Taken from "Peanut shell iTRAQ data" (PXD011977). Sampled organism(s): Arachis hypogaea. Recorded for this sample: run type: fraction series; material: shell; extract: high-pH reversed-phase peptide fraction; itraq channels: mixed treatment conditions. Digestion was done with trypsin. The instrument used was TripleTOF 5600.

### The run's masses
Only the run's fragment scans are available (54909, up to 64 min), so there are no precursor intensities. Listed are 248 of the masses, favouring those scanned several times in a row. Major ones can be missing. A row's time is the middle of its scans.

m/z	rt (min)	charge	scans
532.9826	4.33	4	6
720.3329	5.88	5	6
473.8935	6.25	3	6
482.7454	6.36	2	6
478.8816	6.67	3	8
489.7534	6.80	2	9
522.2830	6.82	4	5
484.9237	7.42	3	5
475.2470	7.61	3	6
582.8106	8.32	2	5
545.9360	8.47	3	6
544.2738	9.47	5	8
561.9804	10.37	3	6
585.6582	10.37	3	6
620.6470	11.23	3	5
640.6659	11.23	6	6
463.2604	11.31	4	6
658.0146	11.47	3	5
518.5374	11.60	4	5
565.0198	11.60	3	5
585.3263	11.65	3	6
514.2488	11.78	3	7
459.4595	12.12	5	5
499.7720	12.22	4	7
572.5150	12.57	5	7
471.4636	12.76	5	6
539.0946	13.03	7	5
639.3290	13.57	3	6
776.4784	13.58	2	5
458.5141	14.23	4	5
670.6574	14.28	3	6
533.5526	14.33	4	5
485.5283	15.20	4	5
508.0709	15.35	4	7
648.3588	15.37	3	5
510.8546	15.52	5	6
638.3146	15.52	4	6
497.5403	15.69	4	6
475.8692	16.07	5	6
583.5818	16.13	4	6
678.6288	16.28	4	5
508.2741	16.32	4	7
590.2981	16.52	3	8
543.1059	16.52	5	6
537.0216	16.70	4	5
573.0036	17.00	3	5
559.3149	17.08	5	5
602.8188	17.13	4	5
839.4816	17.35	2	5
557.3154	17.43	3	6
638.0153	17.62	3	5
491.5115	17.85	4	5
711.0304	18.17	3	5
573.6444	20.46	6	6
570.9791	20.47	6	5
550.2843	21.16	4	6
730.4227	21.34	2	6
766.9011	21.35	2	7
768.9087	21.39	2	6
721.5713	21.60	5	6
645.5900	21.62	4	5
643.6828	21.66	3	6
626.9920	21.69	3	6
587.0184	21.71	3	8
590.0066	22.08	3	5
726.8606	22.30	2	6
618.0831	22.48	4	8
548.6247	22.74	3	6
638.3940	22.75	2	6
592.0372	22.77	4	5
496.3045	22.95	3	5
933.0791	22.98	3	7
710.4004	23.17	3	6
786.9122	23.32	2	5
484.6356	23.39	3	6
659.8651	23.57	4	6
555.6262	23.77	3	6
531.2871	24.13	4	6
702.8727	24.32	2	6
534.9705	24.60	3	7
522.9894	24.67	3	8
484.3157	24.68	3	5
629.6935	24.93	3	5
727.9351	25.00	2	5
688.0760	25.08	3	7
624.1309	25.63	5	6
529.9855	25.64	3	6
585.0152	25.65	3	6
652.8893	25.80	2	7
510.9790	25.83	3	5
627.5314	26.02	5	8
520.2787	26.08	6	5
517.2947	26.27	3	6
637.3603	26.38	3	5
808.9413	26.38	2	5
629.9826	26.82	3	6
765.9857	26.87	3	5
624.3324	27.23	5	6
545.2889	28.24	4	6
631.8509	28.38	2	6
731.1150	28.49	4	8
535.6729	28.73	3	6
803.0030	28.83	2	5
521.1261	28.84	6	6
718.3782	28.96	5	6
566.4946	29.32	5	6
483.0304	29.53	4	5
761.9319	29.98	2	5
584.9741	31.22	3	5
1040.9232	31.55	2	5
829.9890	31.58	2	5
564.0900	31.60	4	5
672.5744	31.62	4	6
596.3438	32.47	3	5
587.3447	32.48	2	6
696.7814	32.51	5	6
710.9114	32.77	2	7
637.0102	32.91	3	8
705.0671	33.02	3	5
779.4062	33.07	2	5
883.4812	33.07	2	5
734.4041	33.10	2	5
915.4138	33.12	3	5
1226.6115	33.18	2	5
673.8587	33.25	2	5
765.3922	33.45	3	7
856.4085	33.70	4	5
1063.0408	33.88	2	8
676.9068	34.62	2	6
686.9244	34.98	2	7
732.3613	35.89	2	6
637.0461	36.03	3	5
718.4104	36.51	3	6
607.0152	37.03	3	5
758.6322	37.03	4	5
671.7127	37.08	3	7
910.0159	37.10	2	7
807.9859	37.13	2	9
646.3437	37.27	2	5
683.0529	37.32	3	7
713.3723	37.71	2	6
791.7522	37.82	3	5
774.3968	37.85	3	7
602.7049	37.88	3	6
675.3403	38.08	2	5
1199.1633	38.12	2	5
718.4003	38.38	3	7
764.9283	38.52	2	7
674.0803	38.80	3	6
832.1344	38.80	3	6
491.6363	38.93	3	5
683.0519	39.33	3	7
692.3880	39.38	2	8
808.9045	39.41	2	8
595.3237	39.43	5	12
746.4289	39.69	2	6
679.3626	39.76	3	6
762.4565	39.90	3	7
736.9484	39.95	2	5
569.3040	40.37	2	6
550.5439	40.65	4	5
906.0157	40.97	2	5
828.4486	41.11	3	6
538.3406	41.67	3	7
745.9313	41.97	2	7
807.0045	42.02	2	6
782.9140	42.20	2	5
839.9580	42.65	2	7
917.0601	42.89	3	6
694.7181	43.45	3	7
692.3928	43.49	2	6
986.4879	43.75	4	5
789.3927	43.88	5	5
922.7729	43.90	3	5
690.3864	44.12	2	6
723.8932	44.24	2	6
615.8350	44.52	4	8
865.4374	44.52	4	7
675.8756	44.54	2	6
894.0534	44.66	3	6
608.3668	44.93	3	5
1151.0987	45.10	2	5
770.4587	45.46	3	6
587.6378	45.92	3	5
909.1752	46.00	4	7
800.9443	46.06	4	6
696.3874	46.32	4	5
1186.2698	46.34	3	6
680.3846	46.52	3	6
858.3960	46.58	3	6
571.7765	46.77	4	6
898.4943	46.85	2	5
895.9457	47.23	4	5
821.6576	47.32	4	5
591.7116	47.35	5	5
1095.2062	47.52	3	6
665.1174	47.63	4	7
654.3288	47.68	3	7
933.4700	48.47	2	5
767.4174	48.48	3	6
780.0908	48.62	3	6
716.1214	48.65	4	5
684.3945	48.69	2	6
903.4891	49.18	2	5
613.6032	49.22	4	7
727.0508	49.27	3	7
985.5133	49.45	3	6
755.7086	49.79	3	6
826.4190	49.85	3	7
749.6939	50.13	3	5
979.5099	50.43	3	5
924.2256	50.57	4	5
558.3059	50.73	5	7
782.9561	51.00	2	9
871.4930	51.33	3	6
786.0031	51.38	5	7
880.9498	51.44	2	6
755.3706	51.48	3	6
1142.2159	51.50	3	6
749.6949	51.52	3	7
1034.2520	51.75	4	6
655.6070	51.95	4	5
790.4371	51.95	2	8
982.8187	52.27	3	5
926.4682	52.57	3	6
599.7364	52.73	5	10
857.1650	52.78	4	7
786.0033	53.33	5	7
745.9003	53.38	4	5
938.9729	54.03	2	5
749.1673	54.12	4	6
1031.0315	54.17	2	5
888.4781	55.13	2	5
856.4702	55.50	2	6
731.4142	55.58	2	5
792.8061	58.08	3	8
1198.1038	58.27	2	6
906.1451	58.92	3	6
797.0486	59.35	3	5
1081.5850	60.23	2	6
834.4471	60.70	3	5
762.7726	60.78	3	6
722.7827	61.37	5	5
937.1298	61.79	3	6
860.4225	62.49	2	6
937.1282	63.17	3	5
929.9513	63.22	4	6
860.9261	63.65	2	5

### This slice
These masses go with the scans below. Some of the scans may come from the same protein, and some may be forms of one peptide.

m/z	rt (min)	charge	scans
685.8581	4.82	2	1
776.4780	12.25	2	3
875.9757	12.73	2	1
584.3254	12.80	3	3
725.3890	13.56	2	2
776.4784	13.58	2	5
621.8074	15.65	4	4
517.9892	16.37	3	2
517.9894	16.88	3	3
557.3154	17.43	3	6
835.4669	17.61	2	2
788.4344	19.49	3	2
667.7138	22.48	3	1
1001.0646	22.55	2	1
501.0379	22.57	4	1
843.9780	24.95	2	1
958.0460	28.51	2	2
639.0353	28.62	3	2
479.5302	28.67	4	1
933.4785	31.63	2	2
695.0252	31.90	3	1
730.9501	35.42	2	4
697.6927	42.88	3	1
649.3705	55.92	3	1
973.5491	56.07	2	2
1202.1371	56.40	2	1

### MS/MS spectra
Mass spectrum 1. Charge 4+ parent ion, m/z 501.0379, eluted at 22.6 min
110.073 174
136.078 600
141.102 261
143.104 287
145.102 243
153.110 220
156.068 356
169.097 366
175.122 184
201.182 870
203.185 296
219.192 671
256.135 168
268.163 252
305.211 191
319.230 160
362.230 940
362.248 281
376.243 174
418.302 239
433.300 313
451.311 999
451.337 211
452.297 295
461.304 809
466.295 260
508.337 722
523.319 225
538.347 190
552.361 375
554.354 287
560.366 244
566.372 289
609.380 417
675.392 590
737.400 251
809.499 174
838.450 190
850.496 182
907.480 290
Matched peaks: 451.311 -> y1 | 362.230 -> b1 | 461.304 -> b2 | 508.337 -> y2 | 136.078 -> imm. Y | 675.392 -> b4 | 609.380 -> y3 | 169.097 -> PA internal | 433.300 -> a2 | 907.480 -> b6-H2O | 141.102 -> PA-CO internal | 268.163 -> PAV internal | 560.366 -> b3 | 305.211 -> intact tag | 838.450 -> b5 | 809.499 -> y5
Top hit: [+304.2054]-GVVDYSPAVSLTGK[+304.2054], firm, 99%
From: Dipeptidylpeptidase IV N-terminal domain-containing protein (Ahy_A02g007269, A0A445ECF9)

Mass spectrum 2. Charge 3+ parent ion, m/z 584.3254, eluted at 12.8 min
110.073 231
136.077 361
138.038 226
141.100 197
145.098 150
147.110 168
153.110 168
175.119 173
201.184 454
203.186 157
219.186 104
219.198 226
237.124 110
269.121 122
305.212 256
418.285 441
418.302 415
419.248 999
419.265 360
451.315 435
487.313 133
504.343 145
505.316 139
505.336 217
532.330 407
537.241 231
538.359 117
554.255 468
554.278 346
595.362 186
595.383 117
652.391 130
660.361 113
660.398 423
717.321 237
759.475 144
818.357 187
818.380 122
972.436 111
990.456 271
Matched peaks: 451.315 -> y1 | 418.302 -> b1 | 305.212 -> intact tag | 505.336 -> b2 | 595.362 -> y3 | 487.313 -> b2-H2O | 652.391 -> b3 | 538.359 -> y2
Top hit: [+304.2054]-ISFTGSSATGSK[+304.2054], firm, 99%
From: aminobutyraldehyde dehydrogenase (Ahy_B05g076147, A0A444Z2N9)

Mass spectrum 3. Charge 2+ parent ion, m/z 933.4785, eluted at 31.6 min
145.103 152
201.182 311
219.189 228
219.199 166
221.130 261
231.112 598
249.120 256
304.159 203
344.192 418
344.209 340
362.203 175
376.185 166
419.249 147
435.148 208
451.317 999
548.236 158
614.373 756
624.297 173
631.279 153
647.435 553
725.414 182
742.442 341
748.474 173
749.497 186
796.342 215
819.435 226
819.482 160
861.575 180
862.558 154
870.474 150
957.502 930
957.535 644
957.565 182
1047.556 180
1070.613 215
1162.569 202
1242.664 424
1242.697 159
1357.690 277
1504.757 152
Matched peaks: 451.317 -> y1 | 614.373 -> y2 | 957.535 -> y5 | 231.112 -> b2-H2O | 1242.664 -> y8 | 344.192 -> b3-H2O | 742.442 -> y3 | 1357.690 -> y9 | 221.130 -> a2 | 249.120 -> b2 | 796.342 -> b7 | 1070.613 -> y6 | 435.148 -> FDGD internal | 725.414 -> y3-NH3 | 362.203 -> b3 | 624.297 -> b5 | 376.185 -> LFD internal | 1504.757 -> y10
Top hit: FTLFDGDISQQYK[+304.2054], firm, 99%
From: Bet v I/Major latex protein domain-containing protein (Ahy_B08g090121, A0A444XZI9)

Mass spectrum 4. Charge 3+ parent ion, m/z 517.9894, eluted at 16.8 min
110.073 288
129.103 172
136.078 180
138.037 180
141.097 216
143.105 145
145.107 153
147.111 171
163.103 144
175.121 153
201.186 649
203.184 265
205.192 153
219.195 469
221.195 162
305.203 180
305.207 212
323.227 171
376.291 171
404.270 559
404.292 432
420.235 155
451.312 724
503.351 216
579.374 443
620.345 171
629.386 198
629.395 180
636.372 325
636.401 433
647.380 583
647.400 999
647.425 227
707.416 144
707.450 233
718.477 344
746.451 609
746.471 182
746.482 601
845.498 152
Matched peaks: 647.400 -> b4 | 451.312 -> y1 | 579.374 -> y3 | 636.401 -> y4 | 718.477 -> a5 | 503.351 -> b2 | 746.471 -> b5 | 629.395 -> b4-H2O | 376.291 -> a1
Top hit: [+304.2054]-VVSGVVAGGAK[+304.2054], firm, 99%
From: Uncharacterized protein (DS421_19g665770, A0A6B9VBK0)

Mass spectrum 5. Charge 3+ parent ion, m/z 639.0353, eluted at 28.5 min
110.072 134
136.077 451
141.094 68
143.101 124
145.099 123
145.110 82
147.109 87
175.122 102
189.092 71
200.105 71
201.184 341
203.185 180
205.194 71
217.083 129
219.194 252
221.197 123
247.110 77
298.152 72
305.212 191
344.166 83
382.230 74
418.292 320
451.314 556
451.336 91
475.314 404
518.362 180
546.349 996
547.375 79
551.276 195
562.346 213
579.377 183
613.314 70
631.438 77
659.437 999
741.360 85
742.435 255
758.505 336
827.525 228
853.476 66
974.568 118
Matched peaks: 659.437 -> b4 | 546.349 -> b3 | 451.314 -> y1 | 136.077 -> imm. Y | 475.314 -> b2 | 758.505 -> b5 | 418.292 -> b1 | 742.435 -> y3 | 827.525 -> b6-H2O | 562.346 -> y2-NH3 | 305.212 -> intact tag | 579.377 -> y2 | 518.362 -> a3 | 974.568 -> b7 | 631.438 -> a4 | 853.476 -> y4-NH3
Top hit: [+304.2054]-LGAIVSEAQYQK[+304.2054], firm, 99%
From: aminobutyraldehyde dehydrogenase (Ahy_B05g076147, A0A444Z2N9)

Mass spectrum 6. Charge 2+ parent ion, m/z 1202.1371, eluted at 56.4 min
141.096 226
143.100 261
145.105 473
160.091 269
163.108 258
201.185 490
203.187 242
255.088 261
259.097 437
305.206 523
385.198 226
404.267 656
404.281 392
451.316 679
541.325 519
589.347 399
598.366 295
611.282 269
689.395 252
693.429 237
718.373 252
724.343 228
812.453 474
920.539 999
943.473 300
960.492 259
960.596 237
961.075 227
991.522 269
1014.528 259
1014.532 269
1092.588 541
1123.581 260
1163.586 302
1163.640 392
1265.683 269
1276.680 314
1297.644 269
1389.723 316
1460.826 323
Matched peaks: 920.539 -> y8 | 1092.588 -> y10 | 812.453 -> b5 | 589.347 -> y5 | 404.281 -> b1 | 1163.640 -> y11 | 1460.826 -> y14 | 598.366 -> b3 | 991.522 -> y19-H2O++ | 1014.532 -> b7
Top hit: [+304.2054]-VHGVDMAILAGDALFPLGFR, good, 90%
From: Uncharacterized protein (Ahy_B03g061946, A0A444ZST8)

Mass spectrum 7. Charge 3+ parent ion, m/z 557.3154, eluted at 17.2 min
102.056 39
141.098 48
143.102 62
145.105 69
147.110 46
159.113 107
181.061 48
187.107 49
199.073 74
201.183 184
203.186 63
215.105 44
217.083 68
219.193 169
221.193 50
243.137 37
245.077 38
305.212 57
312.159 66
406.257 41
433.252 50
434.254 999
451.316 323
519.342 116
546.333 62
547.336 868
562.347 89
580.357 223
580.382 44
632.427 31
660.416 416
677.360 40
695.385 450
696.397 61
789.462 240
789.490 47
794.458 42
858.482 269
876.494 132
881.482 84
Matched peaks: 434.254 -> b1 | 547.336 -> b2 | 695.385 -> y3 | 660.416 -> b3 | 451.316 -> y1 | 858.482 -> b5-H2O | 789.462 -> b4 | 580.357 -> y2 | 876.494 -> b5 | 519.342 -> a2 | 159.113 -> SV-CO internal | 562.347 -> y2-H2O | 881.482 -> y5 | 305.212 -> intact tag | 187.107 -> SV internal | 794.458 -> y4 | 406.257 -> a1 | 102.056 -> imm. E | 245.077 -> DE internal | 632.427 -> a3
Top hit: [+304.2054]-EIIESVDEK[+304.2054], firm, 99%
From: Bet v I/Major latex protein domain-containing protein (Ahy_B08g090121, A0A444XZI9)

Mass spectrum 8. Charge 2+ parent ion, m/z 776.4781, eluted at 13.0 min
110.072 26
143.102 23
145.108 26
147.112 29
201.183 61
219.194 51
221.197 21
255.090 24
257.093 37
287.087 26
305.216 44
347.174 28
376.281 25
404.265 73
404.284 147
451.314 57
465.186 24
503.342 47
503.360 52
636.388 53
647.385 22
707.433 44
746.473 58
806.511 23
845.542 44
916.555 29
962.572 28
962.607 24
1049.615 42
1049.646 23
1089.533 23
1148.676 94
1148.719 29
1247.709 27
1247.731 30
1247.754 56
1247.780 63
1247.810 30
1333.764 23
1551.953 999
The same neutral mass as scan 4, in a different charge state, but 4 min earlier. The peaks in common include that scan's b2, b5, y1 and y4.
Matched peaks: 404.284 -> b1 | 1148.676 -> y10 | 746.473 -> b5 | 451.314 -> y1 | 636.388 -> y4 | 503.342 -> b2 | 707.433 -> y5 | 845.542 -> b6 | 1049.615 -> y9 | 376.281 -> a1 | 962.607 -> y8 | 806.511 -> y6
Top hit: [+304.2054]-VVSGVVAGGAK[+304.2054], firm, 99%
From: Uncharacterized protein (DS421_19g665770, A0A6B9VBK0)

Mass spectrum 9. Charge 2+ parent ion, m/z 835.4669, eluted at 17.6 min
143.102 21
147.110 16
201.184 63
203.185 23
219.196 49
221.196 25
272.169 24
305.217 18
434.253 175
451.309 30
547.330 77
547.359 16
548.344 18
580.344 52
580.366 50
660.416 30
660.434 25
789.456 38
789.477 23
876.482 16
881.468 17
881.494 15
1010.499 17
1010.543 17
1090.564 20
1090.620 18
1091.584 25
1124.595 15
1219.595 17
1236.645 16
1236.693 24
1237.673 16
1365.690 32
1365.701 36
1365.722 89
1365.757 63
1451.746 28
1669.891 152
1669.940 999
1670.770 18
Same neutral mass as scan 7, at another charge and at about the same time. Shared peaks include that scan's b1, b2, b3, b4, b5, y2 and y5.
Matched peaks: 1669.940 -> prec | 434.253 -> b1 | 547.330 -> b2 | 580.366 -> y2 | 789.456 -> b4 | 660.416 -> b3 | 1236.693 -> y8 | 1010.543 -> y6 | 876.482 -> b5 | 881.494 -> y5
Top hit: [+304.2054]-EIIESVDEK[+304.2054], firm, 99%
From: Bet v I/Major latex protein domain-containing protein (Ahy_B08g090121, A0A444XZI9)

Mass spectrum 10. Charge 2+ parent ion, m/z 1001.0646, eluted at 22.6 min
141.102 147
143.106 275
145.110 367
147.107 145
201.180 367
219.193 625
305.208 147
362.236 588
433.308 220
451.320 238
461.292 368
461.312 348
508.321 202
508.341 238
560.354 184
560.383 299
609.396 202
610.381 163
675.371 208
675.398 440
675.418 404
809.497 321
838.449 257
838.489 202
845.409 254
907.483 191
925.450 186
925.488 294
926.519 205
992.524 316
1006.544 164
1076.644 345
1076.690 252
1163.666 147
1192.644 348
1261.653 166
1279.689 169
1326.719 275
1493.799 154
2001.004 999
Same neutral mass as scan 1, at another charge and at about the same time. Recurring here: scan 1's b1, b4, b5, y1, y2 and y5.
Matched peaks: 362.236 -> b1 | 675.398 -> b4 | 1192.644 -> b9 | 1076.644 -> y8 | 809.497 -> y5 | 925.488 -> b6 | 838.449 -> b5 | 451.320 -> y1 | 508.341 -> y2 | 433.308 -> a2 | 609.396 -> y3 | 907.483 -> b6-H2O | 1279.689 -> b10 | 1261.653 -> b10-H2O | 1493.799 -> b12
Top hit: [+304.2054]-GVVDYSPAVSLTGK[+304.2054], firm, 99%
From: Dipeptidylpeptidase IV N-terminal domain-containing protein (Ahy_A02g007269, A0A445ECF9)

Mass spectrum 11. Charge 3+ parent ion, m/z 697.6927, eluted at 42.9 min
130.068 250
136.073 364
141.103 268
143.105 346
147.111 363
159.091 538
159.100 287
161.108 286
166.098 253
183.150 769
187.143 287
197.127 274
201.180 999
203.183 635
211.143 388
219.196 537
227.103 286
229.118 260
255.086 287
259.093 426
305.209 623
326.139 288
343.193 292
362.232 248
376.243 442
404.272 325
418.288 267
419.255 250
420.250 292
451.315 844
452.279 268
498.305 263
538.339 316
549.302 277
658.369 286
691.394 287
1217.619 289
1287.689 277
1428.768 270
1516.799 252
Matched peaks: no ion series assigned
Top hit: unassigned

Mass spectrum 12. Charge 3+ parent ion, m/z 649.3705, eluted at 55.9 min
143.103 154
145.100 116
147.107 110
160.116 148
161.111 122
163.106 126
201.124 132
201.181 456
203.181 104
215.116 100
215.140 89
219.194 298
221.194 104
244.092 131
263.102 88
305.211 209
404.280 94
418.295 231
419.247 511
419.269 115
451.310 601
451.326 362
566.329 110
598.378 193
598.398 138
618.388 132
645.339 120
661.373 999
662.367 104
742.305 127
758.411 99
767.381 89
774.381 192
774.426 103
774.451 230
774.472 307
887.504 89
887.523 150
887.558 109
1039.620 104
Matched peaks: 661.373 -> b3 | 451.326 -> y1 | 774.472 -> b4 | 418.295 -> b1 | 305.211 -> intact tag | 598.378 -> y2 | 887.558 -> b5 | 758.411 -> y3
Top hit: [+304.2054]-LQDLLTSLC[+57.0215]FK[+304.2054], firm, 99%
From: Methyltransferase (Ahy_Scaffold1g107339, A0A444WVK0)

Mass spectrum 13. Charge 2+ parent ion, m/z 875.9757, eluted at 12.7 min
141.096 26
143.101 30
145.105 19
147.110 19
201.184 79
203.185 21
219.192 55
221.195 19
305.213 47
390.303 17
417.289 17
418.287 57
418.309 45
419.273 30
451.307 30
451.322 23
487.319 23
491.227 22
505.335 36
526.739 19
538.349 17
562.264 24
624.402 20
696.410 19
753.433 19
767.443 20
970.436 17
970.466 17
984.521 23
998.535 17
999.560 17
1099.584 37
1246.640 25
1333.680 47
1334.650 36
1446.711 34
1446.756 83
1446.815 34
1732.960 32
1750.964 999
The same neutral mass as scan 2, at another charge and at about the same time. Shared peaks include that scan's b2, y1 and y2.
Matched peaks: 1750.964 -> prec | 418.287 -> b1 | 305.213 -> intact tag | 1333.680 -> y11 | 1099.584 -> y9 | 505.335 -> b2 | 1246.640 -> y10 | 984.521 -> b7 | 451.322 -> y1 | 487.319 -> b2-H2O | 767.443 -> y5 | 624.402 -> a3 | 696.410 -> y4 | 753.433 -> b4 | 998.535 -> y8 | 390.303 -> a1 | 538.349 -> y2
Top hit: [+304.2054]-ISFTGSSATGSK[+304.2054], good, 90%
From: aminobutyraldehyde dehydrogenase (Ahy_B05g076147, A0A444Z2N9)

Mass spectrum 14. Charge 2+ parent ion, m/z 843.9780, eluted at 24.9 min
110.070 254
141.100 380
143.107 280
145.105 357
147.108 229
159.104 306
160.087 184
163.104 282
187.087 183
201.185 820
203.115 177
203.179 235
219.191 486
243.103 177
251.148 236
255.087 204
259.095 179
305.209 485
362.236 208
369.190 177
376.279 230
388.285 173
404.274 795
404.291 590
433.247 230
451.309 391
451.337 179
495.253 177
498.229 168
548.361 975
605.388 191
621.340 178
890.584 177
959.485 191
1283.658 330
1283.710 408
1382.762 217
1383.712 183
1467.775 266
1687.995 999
Matched peaks: 548.361 -> y2 | 404.274 -> b1 | 1283.710 -> y9 | 451.309 -> y1 | 376.279 -> a1
Top hit: [+304.2054]-VPDGFTFAPK[+304.2054], speculative, 30%; anything else, fair, 70%
From: tRNA-dihydrouridine(47) synthase [NAD(P)(+)] (Ahy_A08g037823, A0A445BRW8), if the peptide is right

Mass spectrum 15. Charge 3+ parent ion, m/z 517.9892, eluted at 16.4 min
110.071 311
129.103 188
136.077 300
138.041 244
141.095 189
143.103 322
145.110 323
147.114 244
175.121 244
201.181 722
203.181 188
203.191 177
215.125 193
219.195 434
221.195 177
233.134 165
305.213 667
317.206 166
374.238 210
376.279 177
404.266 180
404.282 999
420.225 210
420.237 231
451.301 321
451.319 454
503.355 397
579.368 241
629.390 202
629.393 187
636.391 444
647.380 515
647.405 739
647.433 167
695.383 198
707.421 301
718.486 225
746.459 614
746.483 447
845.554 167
The same precursor as scan 4 and at about the same time. Recurring here: scan 4's b2, b4, b5, y1, y3 and y4.
Matched peaks: 404.282 -> b1 | 647.405 -> b4 | 305.213 -> intact tag | 451.319 -> y1 | 746.483 -> b5 | 636.391 -> y4 | 503.355 -> b2 | 579.368 -> y3 | 629.393 -> b4-H2O | 376.279 -> a1 | 845.554 -> b6
Top hit: [+304.2054]-VVSGVVAGGAK[+304.2054], firm, 99%
From: Uncharacterized protein (DS421_19g665770, A0A6B9VBK0)

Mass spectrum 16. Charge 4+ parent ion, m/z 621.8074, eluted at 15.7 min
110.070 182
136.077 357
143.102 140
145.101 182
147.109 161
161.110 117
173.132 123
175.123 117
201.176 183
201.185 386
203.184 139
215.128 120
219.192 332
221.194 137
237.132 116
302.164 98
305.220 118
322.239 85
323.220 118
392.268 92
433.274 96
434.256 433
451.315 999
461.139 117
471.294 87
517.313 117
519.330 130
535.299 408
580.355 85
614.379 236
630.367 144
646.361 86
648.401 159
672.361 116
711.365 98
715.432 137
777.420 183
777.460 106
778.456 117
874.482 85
Matched peaks: 451.315 -> y1 | 434.256 -> b1 | 535.299 -> b2 | 136.077 -> imm. Y | 614.379 -> y2 | 777.420 -> b4 | 630.367 -> b3-H2O | 715.432 -> y3
Top hit: [+304.2054]-ETIESM[+15.9949]DEQNLSATYK[+304.2054] as its M+1 isotope, fair, 75%; anything else, speculative, 25%
From: a variant or close relative of Bet v I/Major latex protein domain-containing protein (Ahy_B08g090263, A0A444XZU4), if the peptide is right

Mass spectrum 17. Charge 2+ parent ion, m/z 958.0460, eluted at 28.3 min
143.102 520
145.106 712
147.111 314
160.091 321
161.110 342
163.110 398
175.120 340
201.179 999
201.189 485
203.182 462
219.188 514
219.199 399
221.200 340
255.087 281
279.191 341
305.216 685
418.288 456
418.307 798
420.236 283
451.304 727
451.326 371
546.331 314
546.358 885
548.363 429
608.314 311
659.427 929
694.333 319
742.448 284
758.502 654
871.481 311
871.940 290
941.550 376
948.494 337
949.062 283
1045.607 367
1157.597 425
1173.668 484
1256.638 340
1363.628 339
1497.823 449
Same neutral mass as scan 5, at another charge and at about the same time. Recurring here: that scan's b3, b4, b5 and y3.
Matched peaks: 659.427 -> b4 | 546.358 -> b3 | 758.502 -> b5 | 1173.668 -> b9 | 1497.823 -> y11 | 1157.597 -> y7 | 941.550 -> y5 | 451.326 -> y1 | 1045.607 -> b8 | 742.448 -> y3 | 949.062 -> prec-H2O++
Top hit: [+304.2054]-LGAIVSEAQYQK[+304.2054], firm, 99%
From: aminobutyraldehyde dehydrogenase (Ahy_B05g076147, A0A444Z2N9)

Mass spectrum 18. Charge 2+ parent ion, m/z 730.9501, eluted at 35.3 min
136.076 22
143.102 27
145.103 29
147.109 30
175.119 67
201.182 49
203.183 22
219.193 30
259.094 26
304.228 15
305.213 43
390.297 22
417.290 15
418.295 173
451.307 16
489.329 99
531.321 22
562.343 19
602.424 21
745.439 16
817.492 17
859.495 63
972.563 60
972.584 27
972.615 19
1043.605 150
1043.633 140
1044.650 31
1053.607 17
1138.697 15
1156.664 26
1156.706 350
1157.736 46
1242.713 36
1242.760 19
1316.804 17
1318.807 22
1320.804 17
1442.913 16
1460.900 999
Matched peaks: 1460.900 -> prec | 418.295 -> b1 | 1043.633 -> y10 | 489.329 -> b2 | 175.119 -> y1 | 859.495 -> y8 | 305.213 -> intact tag | 972.584 -> y9 | 531.321 -> y5 | 390.297 -> a1 | 602.424 -> b3 | 817.492 -> b5 | 745.439 -> y7
Top hit: [+304.2054]-LAINTIGSLVR, firm, 99%
From: Geranylgeranyl diphosphate reductase, chloroplastic (Ahy_A01g000099, A0A445EJB4)

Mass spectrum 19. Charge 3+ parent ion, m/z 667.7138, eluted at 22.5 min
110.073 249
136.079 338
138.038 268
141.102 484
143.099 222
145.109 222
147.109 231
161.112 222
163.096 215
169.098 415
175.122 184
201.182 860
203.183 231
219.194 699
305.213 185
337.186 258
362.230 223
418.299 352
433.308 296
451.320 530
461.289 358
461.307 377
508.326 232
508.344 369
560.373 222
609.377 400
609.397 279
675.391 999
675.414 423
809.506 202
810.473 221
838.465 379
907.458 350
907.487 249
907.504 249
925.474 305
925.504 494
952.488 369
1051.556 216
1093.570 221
The same neutral mass as scan 1, in a different charge state and at about the same time. Recurring here: that scan's b1, b2, b3, b4, b5, y1, y2 and y5.
Matched peaks: 675.391 -> b4 | 451.320 -> y1 | 925.504 -> b6 | 838.465 -> b5 | 461.307 -> b2 | 508.344 -> y2 | 433.308 -> a2 | 609.397 -> y3 | 907.487 -> b6-H2O | 362.230 -> b1 | 560.373 -> b3 | 1093.570 -> b8 | 810.473 -> a5 | 809.506 -> y5 | 305.213 -> intact tag
Top hit: [+304.2054]-GVVDYSPAVSLTGK[+304.2054], firm, 99%
From: Dipeptidylpeptidase IV N-terminal domain-containing protein (Ahy_A02g007269, A0A445ECF9)

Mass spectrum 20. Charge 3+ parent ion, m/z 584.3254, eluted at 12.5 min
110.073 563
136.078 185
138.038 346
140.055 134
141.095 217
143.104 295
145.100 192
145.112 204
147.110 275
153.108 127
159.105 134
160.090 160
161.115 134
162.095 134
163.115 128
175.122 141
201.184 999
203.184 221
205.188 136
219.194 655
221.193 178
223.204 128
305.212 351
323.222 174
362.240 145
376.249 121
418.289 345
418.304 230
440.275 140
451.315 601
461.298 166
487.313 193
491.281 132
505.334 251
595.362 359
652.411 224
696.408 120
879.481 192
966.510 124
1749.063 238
Same precursor as scan 2 and at about the same time. The peaks in common include scan 2's b1, b2, y1 and y3.
Matched peaks: 451.315 -> y1 | 595.362 -> y3 | 305.212 -> intact tag | 505.334 -> b2 | 418.304 -> b1 | 487.313 -> b2-H2O | 879.481 -> b6-H2O | 966.510 -> b7-H2O | 696.408 -> y4
Top hit: [+304.2054]-ISFTGSSATGSK[+304.2054], good, 90%
From: aminobutyraldehyde dehydrogenase (Ahy_B05g076147, A0A444Z2N9)

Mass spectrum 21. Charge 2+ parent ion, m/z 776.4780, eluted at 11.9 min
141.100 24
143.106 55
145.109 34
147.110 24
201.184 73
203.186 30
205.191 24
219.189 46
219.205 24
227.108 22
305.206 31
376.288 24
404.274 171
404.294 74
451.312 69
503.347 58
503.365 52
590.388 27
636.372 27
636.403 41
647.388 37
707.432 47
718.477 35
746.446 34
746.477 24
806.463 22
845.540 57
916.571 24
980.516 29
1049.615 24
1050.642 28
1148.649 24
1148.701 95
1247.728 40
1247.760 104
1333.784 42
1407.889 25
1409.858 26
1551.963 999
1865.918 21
The same precursor as scan 8. Recurring here: that scan's b1, b2, b5, b6, y1, y5, y9 and y10.
Matched peaks: 1551.963 -> prec | 404.274 -> b1 | 1148.701 -> y10 | 451.312 -> y1 | 503.347 -> b2 | 845.540 -> b6 | 707.432 -> y5 | 636.403 -> y4 | 718.477 -> a5 | 590.388 -> b3 | 746.477 -> b5 | 1049.615 -> y9 | 376.288 -> a1 | 916.571 -> b7
Top hit: [+304.2054]-VVSGVVAGGAK[+304.2054], firm, 99%
From: Uncharacterized protein (DS421_19g665770, A0A6B9VBK0)

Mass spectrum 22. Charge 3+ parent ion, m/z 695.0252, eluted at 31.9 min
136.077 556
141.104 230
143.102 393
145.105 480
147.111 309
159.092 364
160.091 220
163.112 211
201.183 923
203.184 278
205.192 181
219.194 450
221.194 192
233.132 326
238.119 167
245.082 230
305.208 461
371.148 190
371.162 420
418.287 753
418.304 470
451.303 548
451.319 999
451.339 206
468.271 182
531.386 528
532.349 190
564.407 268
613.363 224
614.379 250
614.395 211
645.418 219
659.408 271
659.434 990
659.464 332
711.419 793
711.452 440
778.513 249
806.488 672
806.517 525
Matched peaks: 451.319 -> y1 | 136.077 -> imm. Y | 159.092 -> imm. W | 614.379 -> y2 | 468.271 -> b1
Top hit: [+304.2054]-YISDEQWGWYK[+304.2054], good, 90%
From: aminobutyraldehyde dehydrogenase (Ahy_B05g076147, A0A444Z2N9)

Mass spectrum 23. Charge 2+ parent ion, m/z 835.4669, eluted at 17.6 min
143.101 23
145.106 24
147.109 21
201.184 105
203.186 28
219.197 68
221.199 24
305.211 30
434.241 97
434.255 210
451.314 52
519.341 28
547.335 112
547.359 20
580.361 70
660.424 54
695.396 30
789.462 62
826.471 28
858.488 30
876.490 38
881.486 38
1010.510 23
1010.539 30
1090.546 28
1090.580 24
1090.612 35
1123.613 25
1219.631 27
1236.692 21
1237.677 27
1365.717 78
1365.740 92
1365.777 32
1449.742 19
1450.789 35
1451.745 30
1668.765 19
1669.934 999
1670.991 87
The same precursor as scan 9 and at about the same time. Shared peaks include that scan's b2, b3, b4, b5, y2, y5, y6 and y8.
Matched peaks: 1669.934 -> prec | 434.255 -> b1 | 547.335 -> b2 | 580.361 -> y2 | 789.462 -> b4 | 660.424 -> b3 | 451.314 -> y1 | 876.490 -> b5 | 881.486 -> y5 | 1010.539 -> y6 | 305.211 -> intact tag | 858.488 -> b5-H2O | 695.396 -> y3 | 826.471 -> prec-H2O++ | 519.341 -> a2 | 1219.631 -> b8 | 1123.613 -> y7 | 1090.580 -> b7 | 1236.692 -> y8
Top hit: [+304.2054]-EIIESVDEK[+304.2054], firm, 99%
From: Bet v I/Major latex protein domain-containing protein (Ahy_B08g090121, A0A444XZI9)

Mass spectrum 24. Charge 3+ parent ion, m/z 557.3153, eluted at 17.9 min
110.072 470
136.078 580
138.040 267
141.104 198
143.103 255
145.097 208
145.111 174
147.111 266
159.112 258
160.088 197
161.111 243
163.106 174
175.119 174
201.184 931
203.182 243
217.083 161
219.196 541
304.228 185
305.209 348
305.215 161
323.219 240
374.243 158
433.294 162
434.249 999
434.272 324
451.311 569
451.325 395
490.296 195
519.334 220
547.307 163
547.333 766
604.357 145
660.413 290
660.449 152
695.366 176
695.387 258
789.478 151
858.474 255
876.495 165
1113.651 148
The same precursor as scan 7. The peaks in common include that scan's b1, b2, b3, b4, b5, y1 and y3.
Matched peaks: 434.249 -> b1 | 547.333 -> b2 | 451.325 -> y1 | 305.209 -> intact tag | 660.413 -> b3 | 695.387 -> y3 | 858.474 -> b5-H2O | 519.334 -> a2 | 876.495 -> b5 | 789.478 -> b4
Top hit: [+304.2054]-EIIESVDEK[+304.2054], firm, 99%
From: Bet v I/Major latex protein domain-containing protein (Ahy_B08g090121, A0A444XZI9)

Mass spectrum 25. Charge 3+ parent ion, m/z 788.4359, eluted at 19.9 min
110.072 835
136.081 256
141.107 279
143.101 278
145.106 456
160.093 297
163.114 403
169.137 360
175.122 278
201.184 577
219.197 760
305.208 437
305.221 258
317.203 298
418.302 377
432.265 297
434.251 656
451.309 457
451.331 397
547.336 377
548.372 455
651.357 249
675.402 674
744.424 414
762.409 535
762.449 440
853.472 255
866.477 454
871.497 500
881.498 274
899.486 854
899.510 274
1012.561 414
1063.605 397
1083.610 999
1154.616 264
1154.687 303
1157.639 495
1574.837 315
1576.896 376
Matched peaks: 1083.610 -> b7 | 899.486 -> b5 | 110.072 -> imm. H | 675.402 -> b3 | 434.251 -> b1 | 451.309 -> y1 | 866.477 -> y5 | 305.208 -> intact tag | 744.424 -> b4-H2O | 1012.561 -> b6 | 547.336 -> b2 | 651.357 -> b9++
Top hit: [+304.2054]-ELQSHIAAFPVSAQEK[+304.2054], firm, 99%
From: W2 domain-containing protein (Ahy_A01g001606, A0A445ENW4)

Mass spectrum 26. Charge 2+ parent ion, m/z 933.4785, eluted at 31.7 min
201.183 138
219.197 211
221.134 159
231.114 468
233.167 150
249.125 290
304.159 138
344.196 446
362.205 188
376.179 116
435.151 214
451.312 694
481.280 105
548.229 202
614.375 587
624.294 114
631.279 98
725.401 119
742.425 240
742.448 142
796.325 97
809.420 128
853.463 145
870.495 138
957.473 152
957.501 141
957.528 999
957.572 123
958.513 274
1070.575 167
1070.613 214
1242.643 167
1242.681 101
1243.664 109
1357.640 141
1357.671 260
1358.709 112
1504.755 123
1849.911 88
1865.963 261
Same precursor as scan 3 and at about the same time. Recurring here: scan 3's y1, y2, y3, y5, y6, y8, y9 and y10.
Matched peaks: 957.528 -> y5 | 451.312 -> y1 | 614.375 -> y2 | 231.114 -> b2-H2O | 344.196 -> b3-H2O | 249.125 -> b2 | 1865.963 -> prec | 1357.671 -> y9 | 435.151 -> FDGD internal | 1070.613 -> y6 | 362.205 -> b3 | 853.463 -> y4-NH3 | 742.448 -> y3 | 870.495 -> y4 | 809.420 -> y11++ | 1504.755 -> y10 | 725.401 -> y3-NH3 | 624.294 -> b5 | 1242.681 -> y8
Top hit: FTLFDGDISQQYK[+304.2054], firm, 99%
From: Bet v I/Major latex protein domain-containing protein (Ahy_B08g090121, A0A444XZI9)

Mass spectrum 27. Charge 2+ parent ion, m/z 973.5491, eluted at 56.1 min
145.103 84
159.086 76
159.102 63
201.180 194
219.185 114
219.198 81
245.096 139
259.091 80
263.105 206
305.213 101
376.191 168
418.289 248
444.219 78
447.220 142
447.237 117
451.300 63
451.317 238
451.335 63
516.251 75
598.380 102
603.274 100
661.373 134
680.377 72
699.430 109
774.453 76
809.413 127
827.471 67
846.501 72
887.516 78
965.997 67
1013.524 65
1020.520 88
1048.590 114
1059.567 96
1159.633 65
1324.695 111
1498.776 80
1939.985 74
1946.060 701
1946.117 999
Same neutral mass as scan 12, at another charge and at about the same time. Recurring here: that scan's b1, b3, y1 and y2.
Matched peaks: 418.289 -> b1 | 451.317 -> y1 | 661.373 -> b3 | 598.380 -> y2 | 1059.567 -> y6 | 774.453 -> b4
Top hit: [+304.2054]-LQDLLTSLC[+57.0215]FK[+304.2054], firm, 99%
From: Methyltransferase (Ahy_Scaffold1g107339, A0A444WVK0)

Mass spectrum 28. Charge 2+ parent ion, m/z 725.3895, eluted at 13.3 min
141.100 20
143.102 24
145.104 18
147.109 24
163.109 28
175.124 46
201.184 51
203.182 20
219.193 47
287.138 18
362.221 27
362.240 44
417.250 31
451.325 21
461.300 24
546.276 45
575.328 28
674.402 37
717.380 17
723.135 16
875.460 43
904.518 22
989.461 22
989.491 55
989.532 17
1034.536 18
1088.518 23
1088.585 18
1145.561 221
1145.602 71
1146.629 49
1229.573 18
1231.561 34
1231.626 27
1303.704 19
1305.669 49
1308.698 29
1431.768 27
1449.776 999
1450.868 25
Matched peaks: 989.491 -> y8 | 1146.629 -> b8 | 175.124 -> y1 | 362.240 -> b1 | 875.460 -> y7 | 674.402 -> b4 | 417.250 -> y3 | 461.300 -> b2 | 904.518 -> b6 | 287.138 -> y2-NH3 | 1088.585 -> y9
Top hit: [+304.2054]-GVNVTEEIER, good, 90%
From: tRNA-dihydrouridine(47) synthase [NAD(P)(+)] (Ahy_A08g037823, A0A445BRW8)

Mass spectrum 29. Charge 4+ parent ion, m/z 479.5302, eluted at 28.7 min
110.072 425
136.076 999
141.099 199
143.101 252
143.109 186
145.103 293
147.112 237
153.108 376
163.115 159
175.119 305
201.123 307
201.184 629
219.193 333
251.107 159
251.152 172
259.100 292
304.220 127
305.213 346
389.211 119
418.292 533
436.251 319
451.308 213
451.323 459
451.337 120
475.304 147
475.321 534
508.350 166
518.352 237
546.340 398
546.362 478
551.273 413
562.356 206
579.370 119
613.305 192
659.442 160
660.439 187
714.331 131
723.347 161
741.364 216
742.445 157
Same neutral mass as scan 5, at another charge and at about the same time. The peaks in common include that scan's b1, b2, b3, b4, y1, y2 and y3.
Matched peaks: 136.076 -> imm. Y | 475.321 -> b2 | 418.292 -> b1 | 546.362 -> b3 | 451.323 -> y1 | 305.213 -> intact tag | 518.352 -> a3 | 562.356 -> y2-NH3 | 659.442 -> b4 | 742.445 -> y3 | 579.370 -> y2
Top hit: [+304.2054]-LGAIVSEAQYQK[+304.2054], firm, 99%
From: aminobutyraldehyde dehydrogenase (Ahy_B05g076147, A0A444Z2N9)

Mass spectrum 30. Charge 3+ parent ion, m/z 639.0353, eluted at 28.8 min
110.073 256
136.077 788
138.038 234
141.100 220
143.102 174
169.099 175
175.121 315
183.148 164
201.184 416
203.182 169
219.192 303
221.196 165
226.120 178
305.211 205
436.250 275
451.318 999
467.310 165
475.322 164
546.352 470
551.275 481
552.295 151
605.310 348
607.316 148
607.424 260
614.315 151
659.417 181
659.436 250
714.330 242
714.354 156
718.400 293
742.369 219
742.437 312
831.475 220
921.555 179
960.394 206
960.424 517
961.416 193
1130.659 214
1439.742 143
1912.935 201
The same precursor as scan 5 and at about the same time. The peaks in common include that scan's b3, b4, y1 and y3.
Matched peaks: 451.318 -> y1 | 136.077 -> imm. Y | 546.352 -> b3 | 742.437 -> y3 | 659.436 -> b4 | 305.211 -> intact tag
Top hit: [+304.2054]-LGAIVSEAQYQK[+304.2054], good, 90%
From: aminobutyraldehyde dehydrogenase (Ahy_B05g076147, A0A444Z2N9)

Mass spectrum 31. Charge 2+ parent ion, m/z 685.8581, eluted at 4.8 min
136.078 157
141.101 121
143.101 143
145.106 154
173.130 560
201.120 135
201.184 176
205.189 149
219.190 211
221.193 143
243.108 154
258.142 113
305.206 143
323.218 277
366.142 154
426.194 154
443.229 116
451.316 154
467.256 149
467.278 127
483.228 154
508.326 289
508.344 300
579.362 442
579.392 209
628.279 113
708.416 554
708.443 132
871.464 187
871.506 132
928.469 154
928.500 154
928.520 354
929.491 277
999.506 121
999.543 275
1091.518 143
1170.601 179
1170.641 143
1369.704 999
Matched peaks: 173.130 -> a2 | 708.416 -> y4 | 508.344 -> y2 | 999.543 -> y7 | 1170.601 -> y9 | 136.078 -> imm. Y | 243.108 -> GNA internal | 426.194 -> b5-NH3 | 451.316 -> y1 | 483.228 -> b6-NH3 | 928.500 -> y6 | 201.120 -> b2 | 443.229 -> b5 | 258.142 -> b3
Top hit: TVGNAGYEAGK[+304.2054], firm, 99%
From: Uncharacterized protein (DS421_19g665770, A0A6B9VBK0)

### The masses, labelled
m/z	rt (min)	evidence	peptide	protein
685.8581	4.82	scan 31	TVGNAGYEAGK[+304.2054]	Uncharacterized protein (A0A6B9VBK0)
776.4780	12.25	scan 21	[+304.2054]-VVSGVVAGGAK[+304.2054]	Uncharacterized protein (A0A6B9VBK0)
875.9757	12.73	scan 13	[+304.2054]-ISFTGSSATGSK[+304.2054]	aminobutyraldehyde dehydrogenase (A0A444Z2N9)
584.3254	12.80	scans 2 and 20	[+304.2054]-ISFTGSSATGSK[+304.2054]	aminobutyraldehyde dehydrogenase (A0A444Z2N9)
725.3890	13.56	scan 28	[+304.2054]-GVNVTEEIER	tRNA-dihydrouridine(47) synthase [NAD(P)(+)] (A0A445BRW8)
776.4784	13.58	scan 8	[+304.2054]-VVSGVVAGGAK[+304.2054]	Uncharacterized protein (A0A6B9VBK0)
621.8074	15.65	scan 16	[+304.2054]-ETIESM[+15.9949]DEQNLSATYK[+304.2054] as its M+1 isotope (uncertain)	a variant or close relative of Bet v I/Major latex protein domain-containing protein (A0A444XZU4), if the peptide is right
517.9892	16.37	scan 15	[+304.2054]-VVSGVVAGGAK[+304.2054]	Uncharacterized protein (A0A6B9VBK0)
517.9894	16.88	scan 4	[+304.2054]-VVSGVVAGGAK[+304.2054]	Uncharacterized protein (A0A6B9VBK0)
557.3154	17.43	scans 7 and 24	[+304.2054]-EIIESVDEK[+304.2054]	Bet v I/Major latex protein domain-containing protein (A0A444XZI9)
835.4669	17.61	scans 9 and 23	[+304.2054]-EIIESVDEK[+304.2054]	Bet v I/Major latex protein domain-containing protein (A0A444XZI9)
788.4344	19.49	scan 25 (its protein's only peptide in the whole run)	[+304.2054]-ELQSHIAAFPVSAQEK[+304.2054]	W2 domain-containing protein (A0A445ENW4) (rests on one peptide)
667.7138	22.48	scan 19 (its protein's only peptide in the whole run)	[+304.2054]-GVVDYSPAVSLTGK[+304.2054]	Dipeptidylpeptidase IV N-terminal domain-containing protein (A0A445ECF9) (rests on one peptide)
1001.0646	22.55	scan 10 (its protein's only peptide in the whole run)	[+304.2054]-GVVDYSPAVSLTGK[+304.2054]	Dipeptidylpeptidase IV N-terminal domain-containing protein (A0A445ECF9) (rests on one peptide)
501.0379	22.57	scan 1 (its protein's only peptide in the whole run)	[+304.2054]-GVVDYSPAVSLTGK[+304.2054]	Dipeptidylpeptidase IV N-terminal domain-containing protein (A0A445ECF9) (rests on one peptide)
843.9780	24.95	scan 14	[+304.2054]-VPDGFTFAPK[+304.2054] (only a guess)	tRNA-dihydrouridine(47) synthase [NAD(P)(+)] (A0A445BRW8), if the peptide is right
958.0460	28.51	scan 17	[+304.2054]-LGAIVSEAQYQK[+304.2054]	aminobutyraldehyde dehydrogenase (A0A444Z2N9)
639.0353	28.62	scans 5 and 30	[+304.2054]-LGAIVSEAQYQK[+304.2054]	aminobutyraldehyde dehydrogenase (A0A444Z2N9)
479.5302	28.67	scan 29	[+304.2054]-LGAIVSEAQYQK[+304.2054]	aminobutyraldehyde dehydrogenase (A0A444Z2N9)
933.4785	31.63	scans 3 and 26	FTLFDGDISQQYK[+304.2054]	Bet v I/Major latex protein domain-containing protein (A0A444XZI9)
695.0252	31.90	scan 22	[+304.2054]-YISDEQWGWYK[+304.2054]	aminobutyraldehyde dehydrogenase (A0A444Z2N9)
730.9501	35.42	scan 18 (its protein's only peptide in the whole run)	[+304.2054]-LAINTIGSLVR	Geranylgeranyl diphosphate reductase, chloroplastic (A0A445EJB4) (rests on one peptide)
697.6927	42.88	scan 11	unknown	-
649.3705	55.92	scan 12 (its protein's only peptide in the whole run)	[+304.2054]-LQDLLTSLC[+57.0215]FK[+304.2054]	Methyltransferase (A0A444WVK0) (rests on one peptide)
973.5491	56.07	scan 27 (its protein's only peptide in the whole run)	[+304.2054]-LQDLLTSLC[+57.0215]FK[+304.2054]	Methyltransferase (A0A444WVK0) (rests on one peptide)
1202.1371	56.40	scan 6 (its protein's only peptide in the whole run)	[+304.2054]-VHGVDMAILAGDALFPLGFR	Uncharacterized protein (A0A444ZST8) (rests on one peptide)

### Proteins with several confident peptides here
- Scans 2, 5, 13, 17, 20, 22, 29 and 30: 3 peptides of aminobutyraldehyde dehydrogenase (Ahy_B05g076147, A0A444Z2N9). These scans cover residues 234-245, 333-344 and 488-498 of its 503 residues.
- Scans 3, 7, 9, 23, 24 and 26: 2 peptides of Bet v I/Major latex protein domain-containing protein (Ahy_B08g090121, A0A444XZI9). These scans cover residues 72-80 and 86-98 of its 153 residues.
- Scans 4, 8, 15, 21 and 31: 2 peptides of Uncharacterized protein (DS421_19g665770, A0A6B9VBK0). These scans cover residues 88-109 of its 155 residues.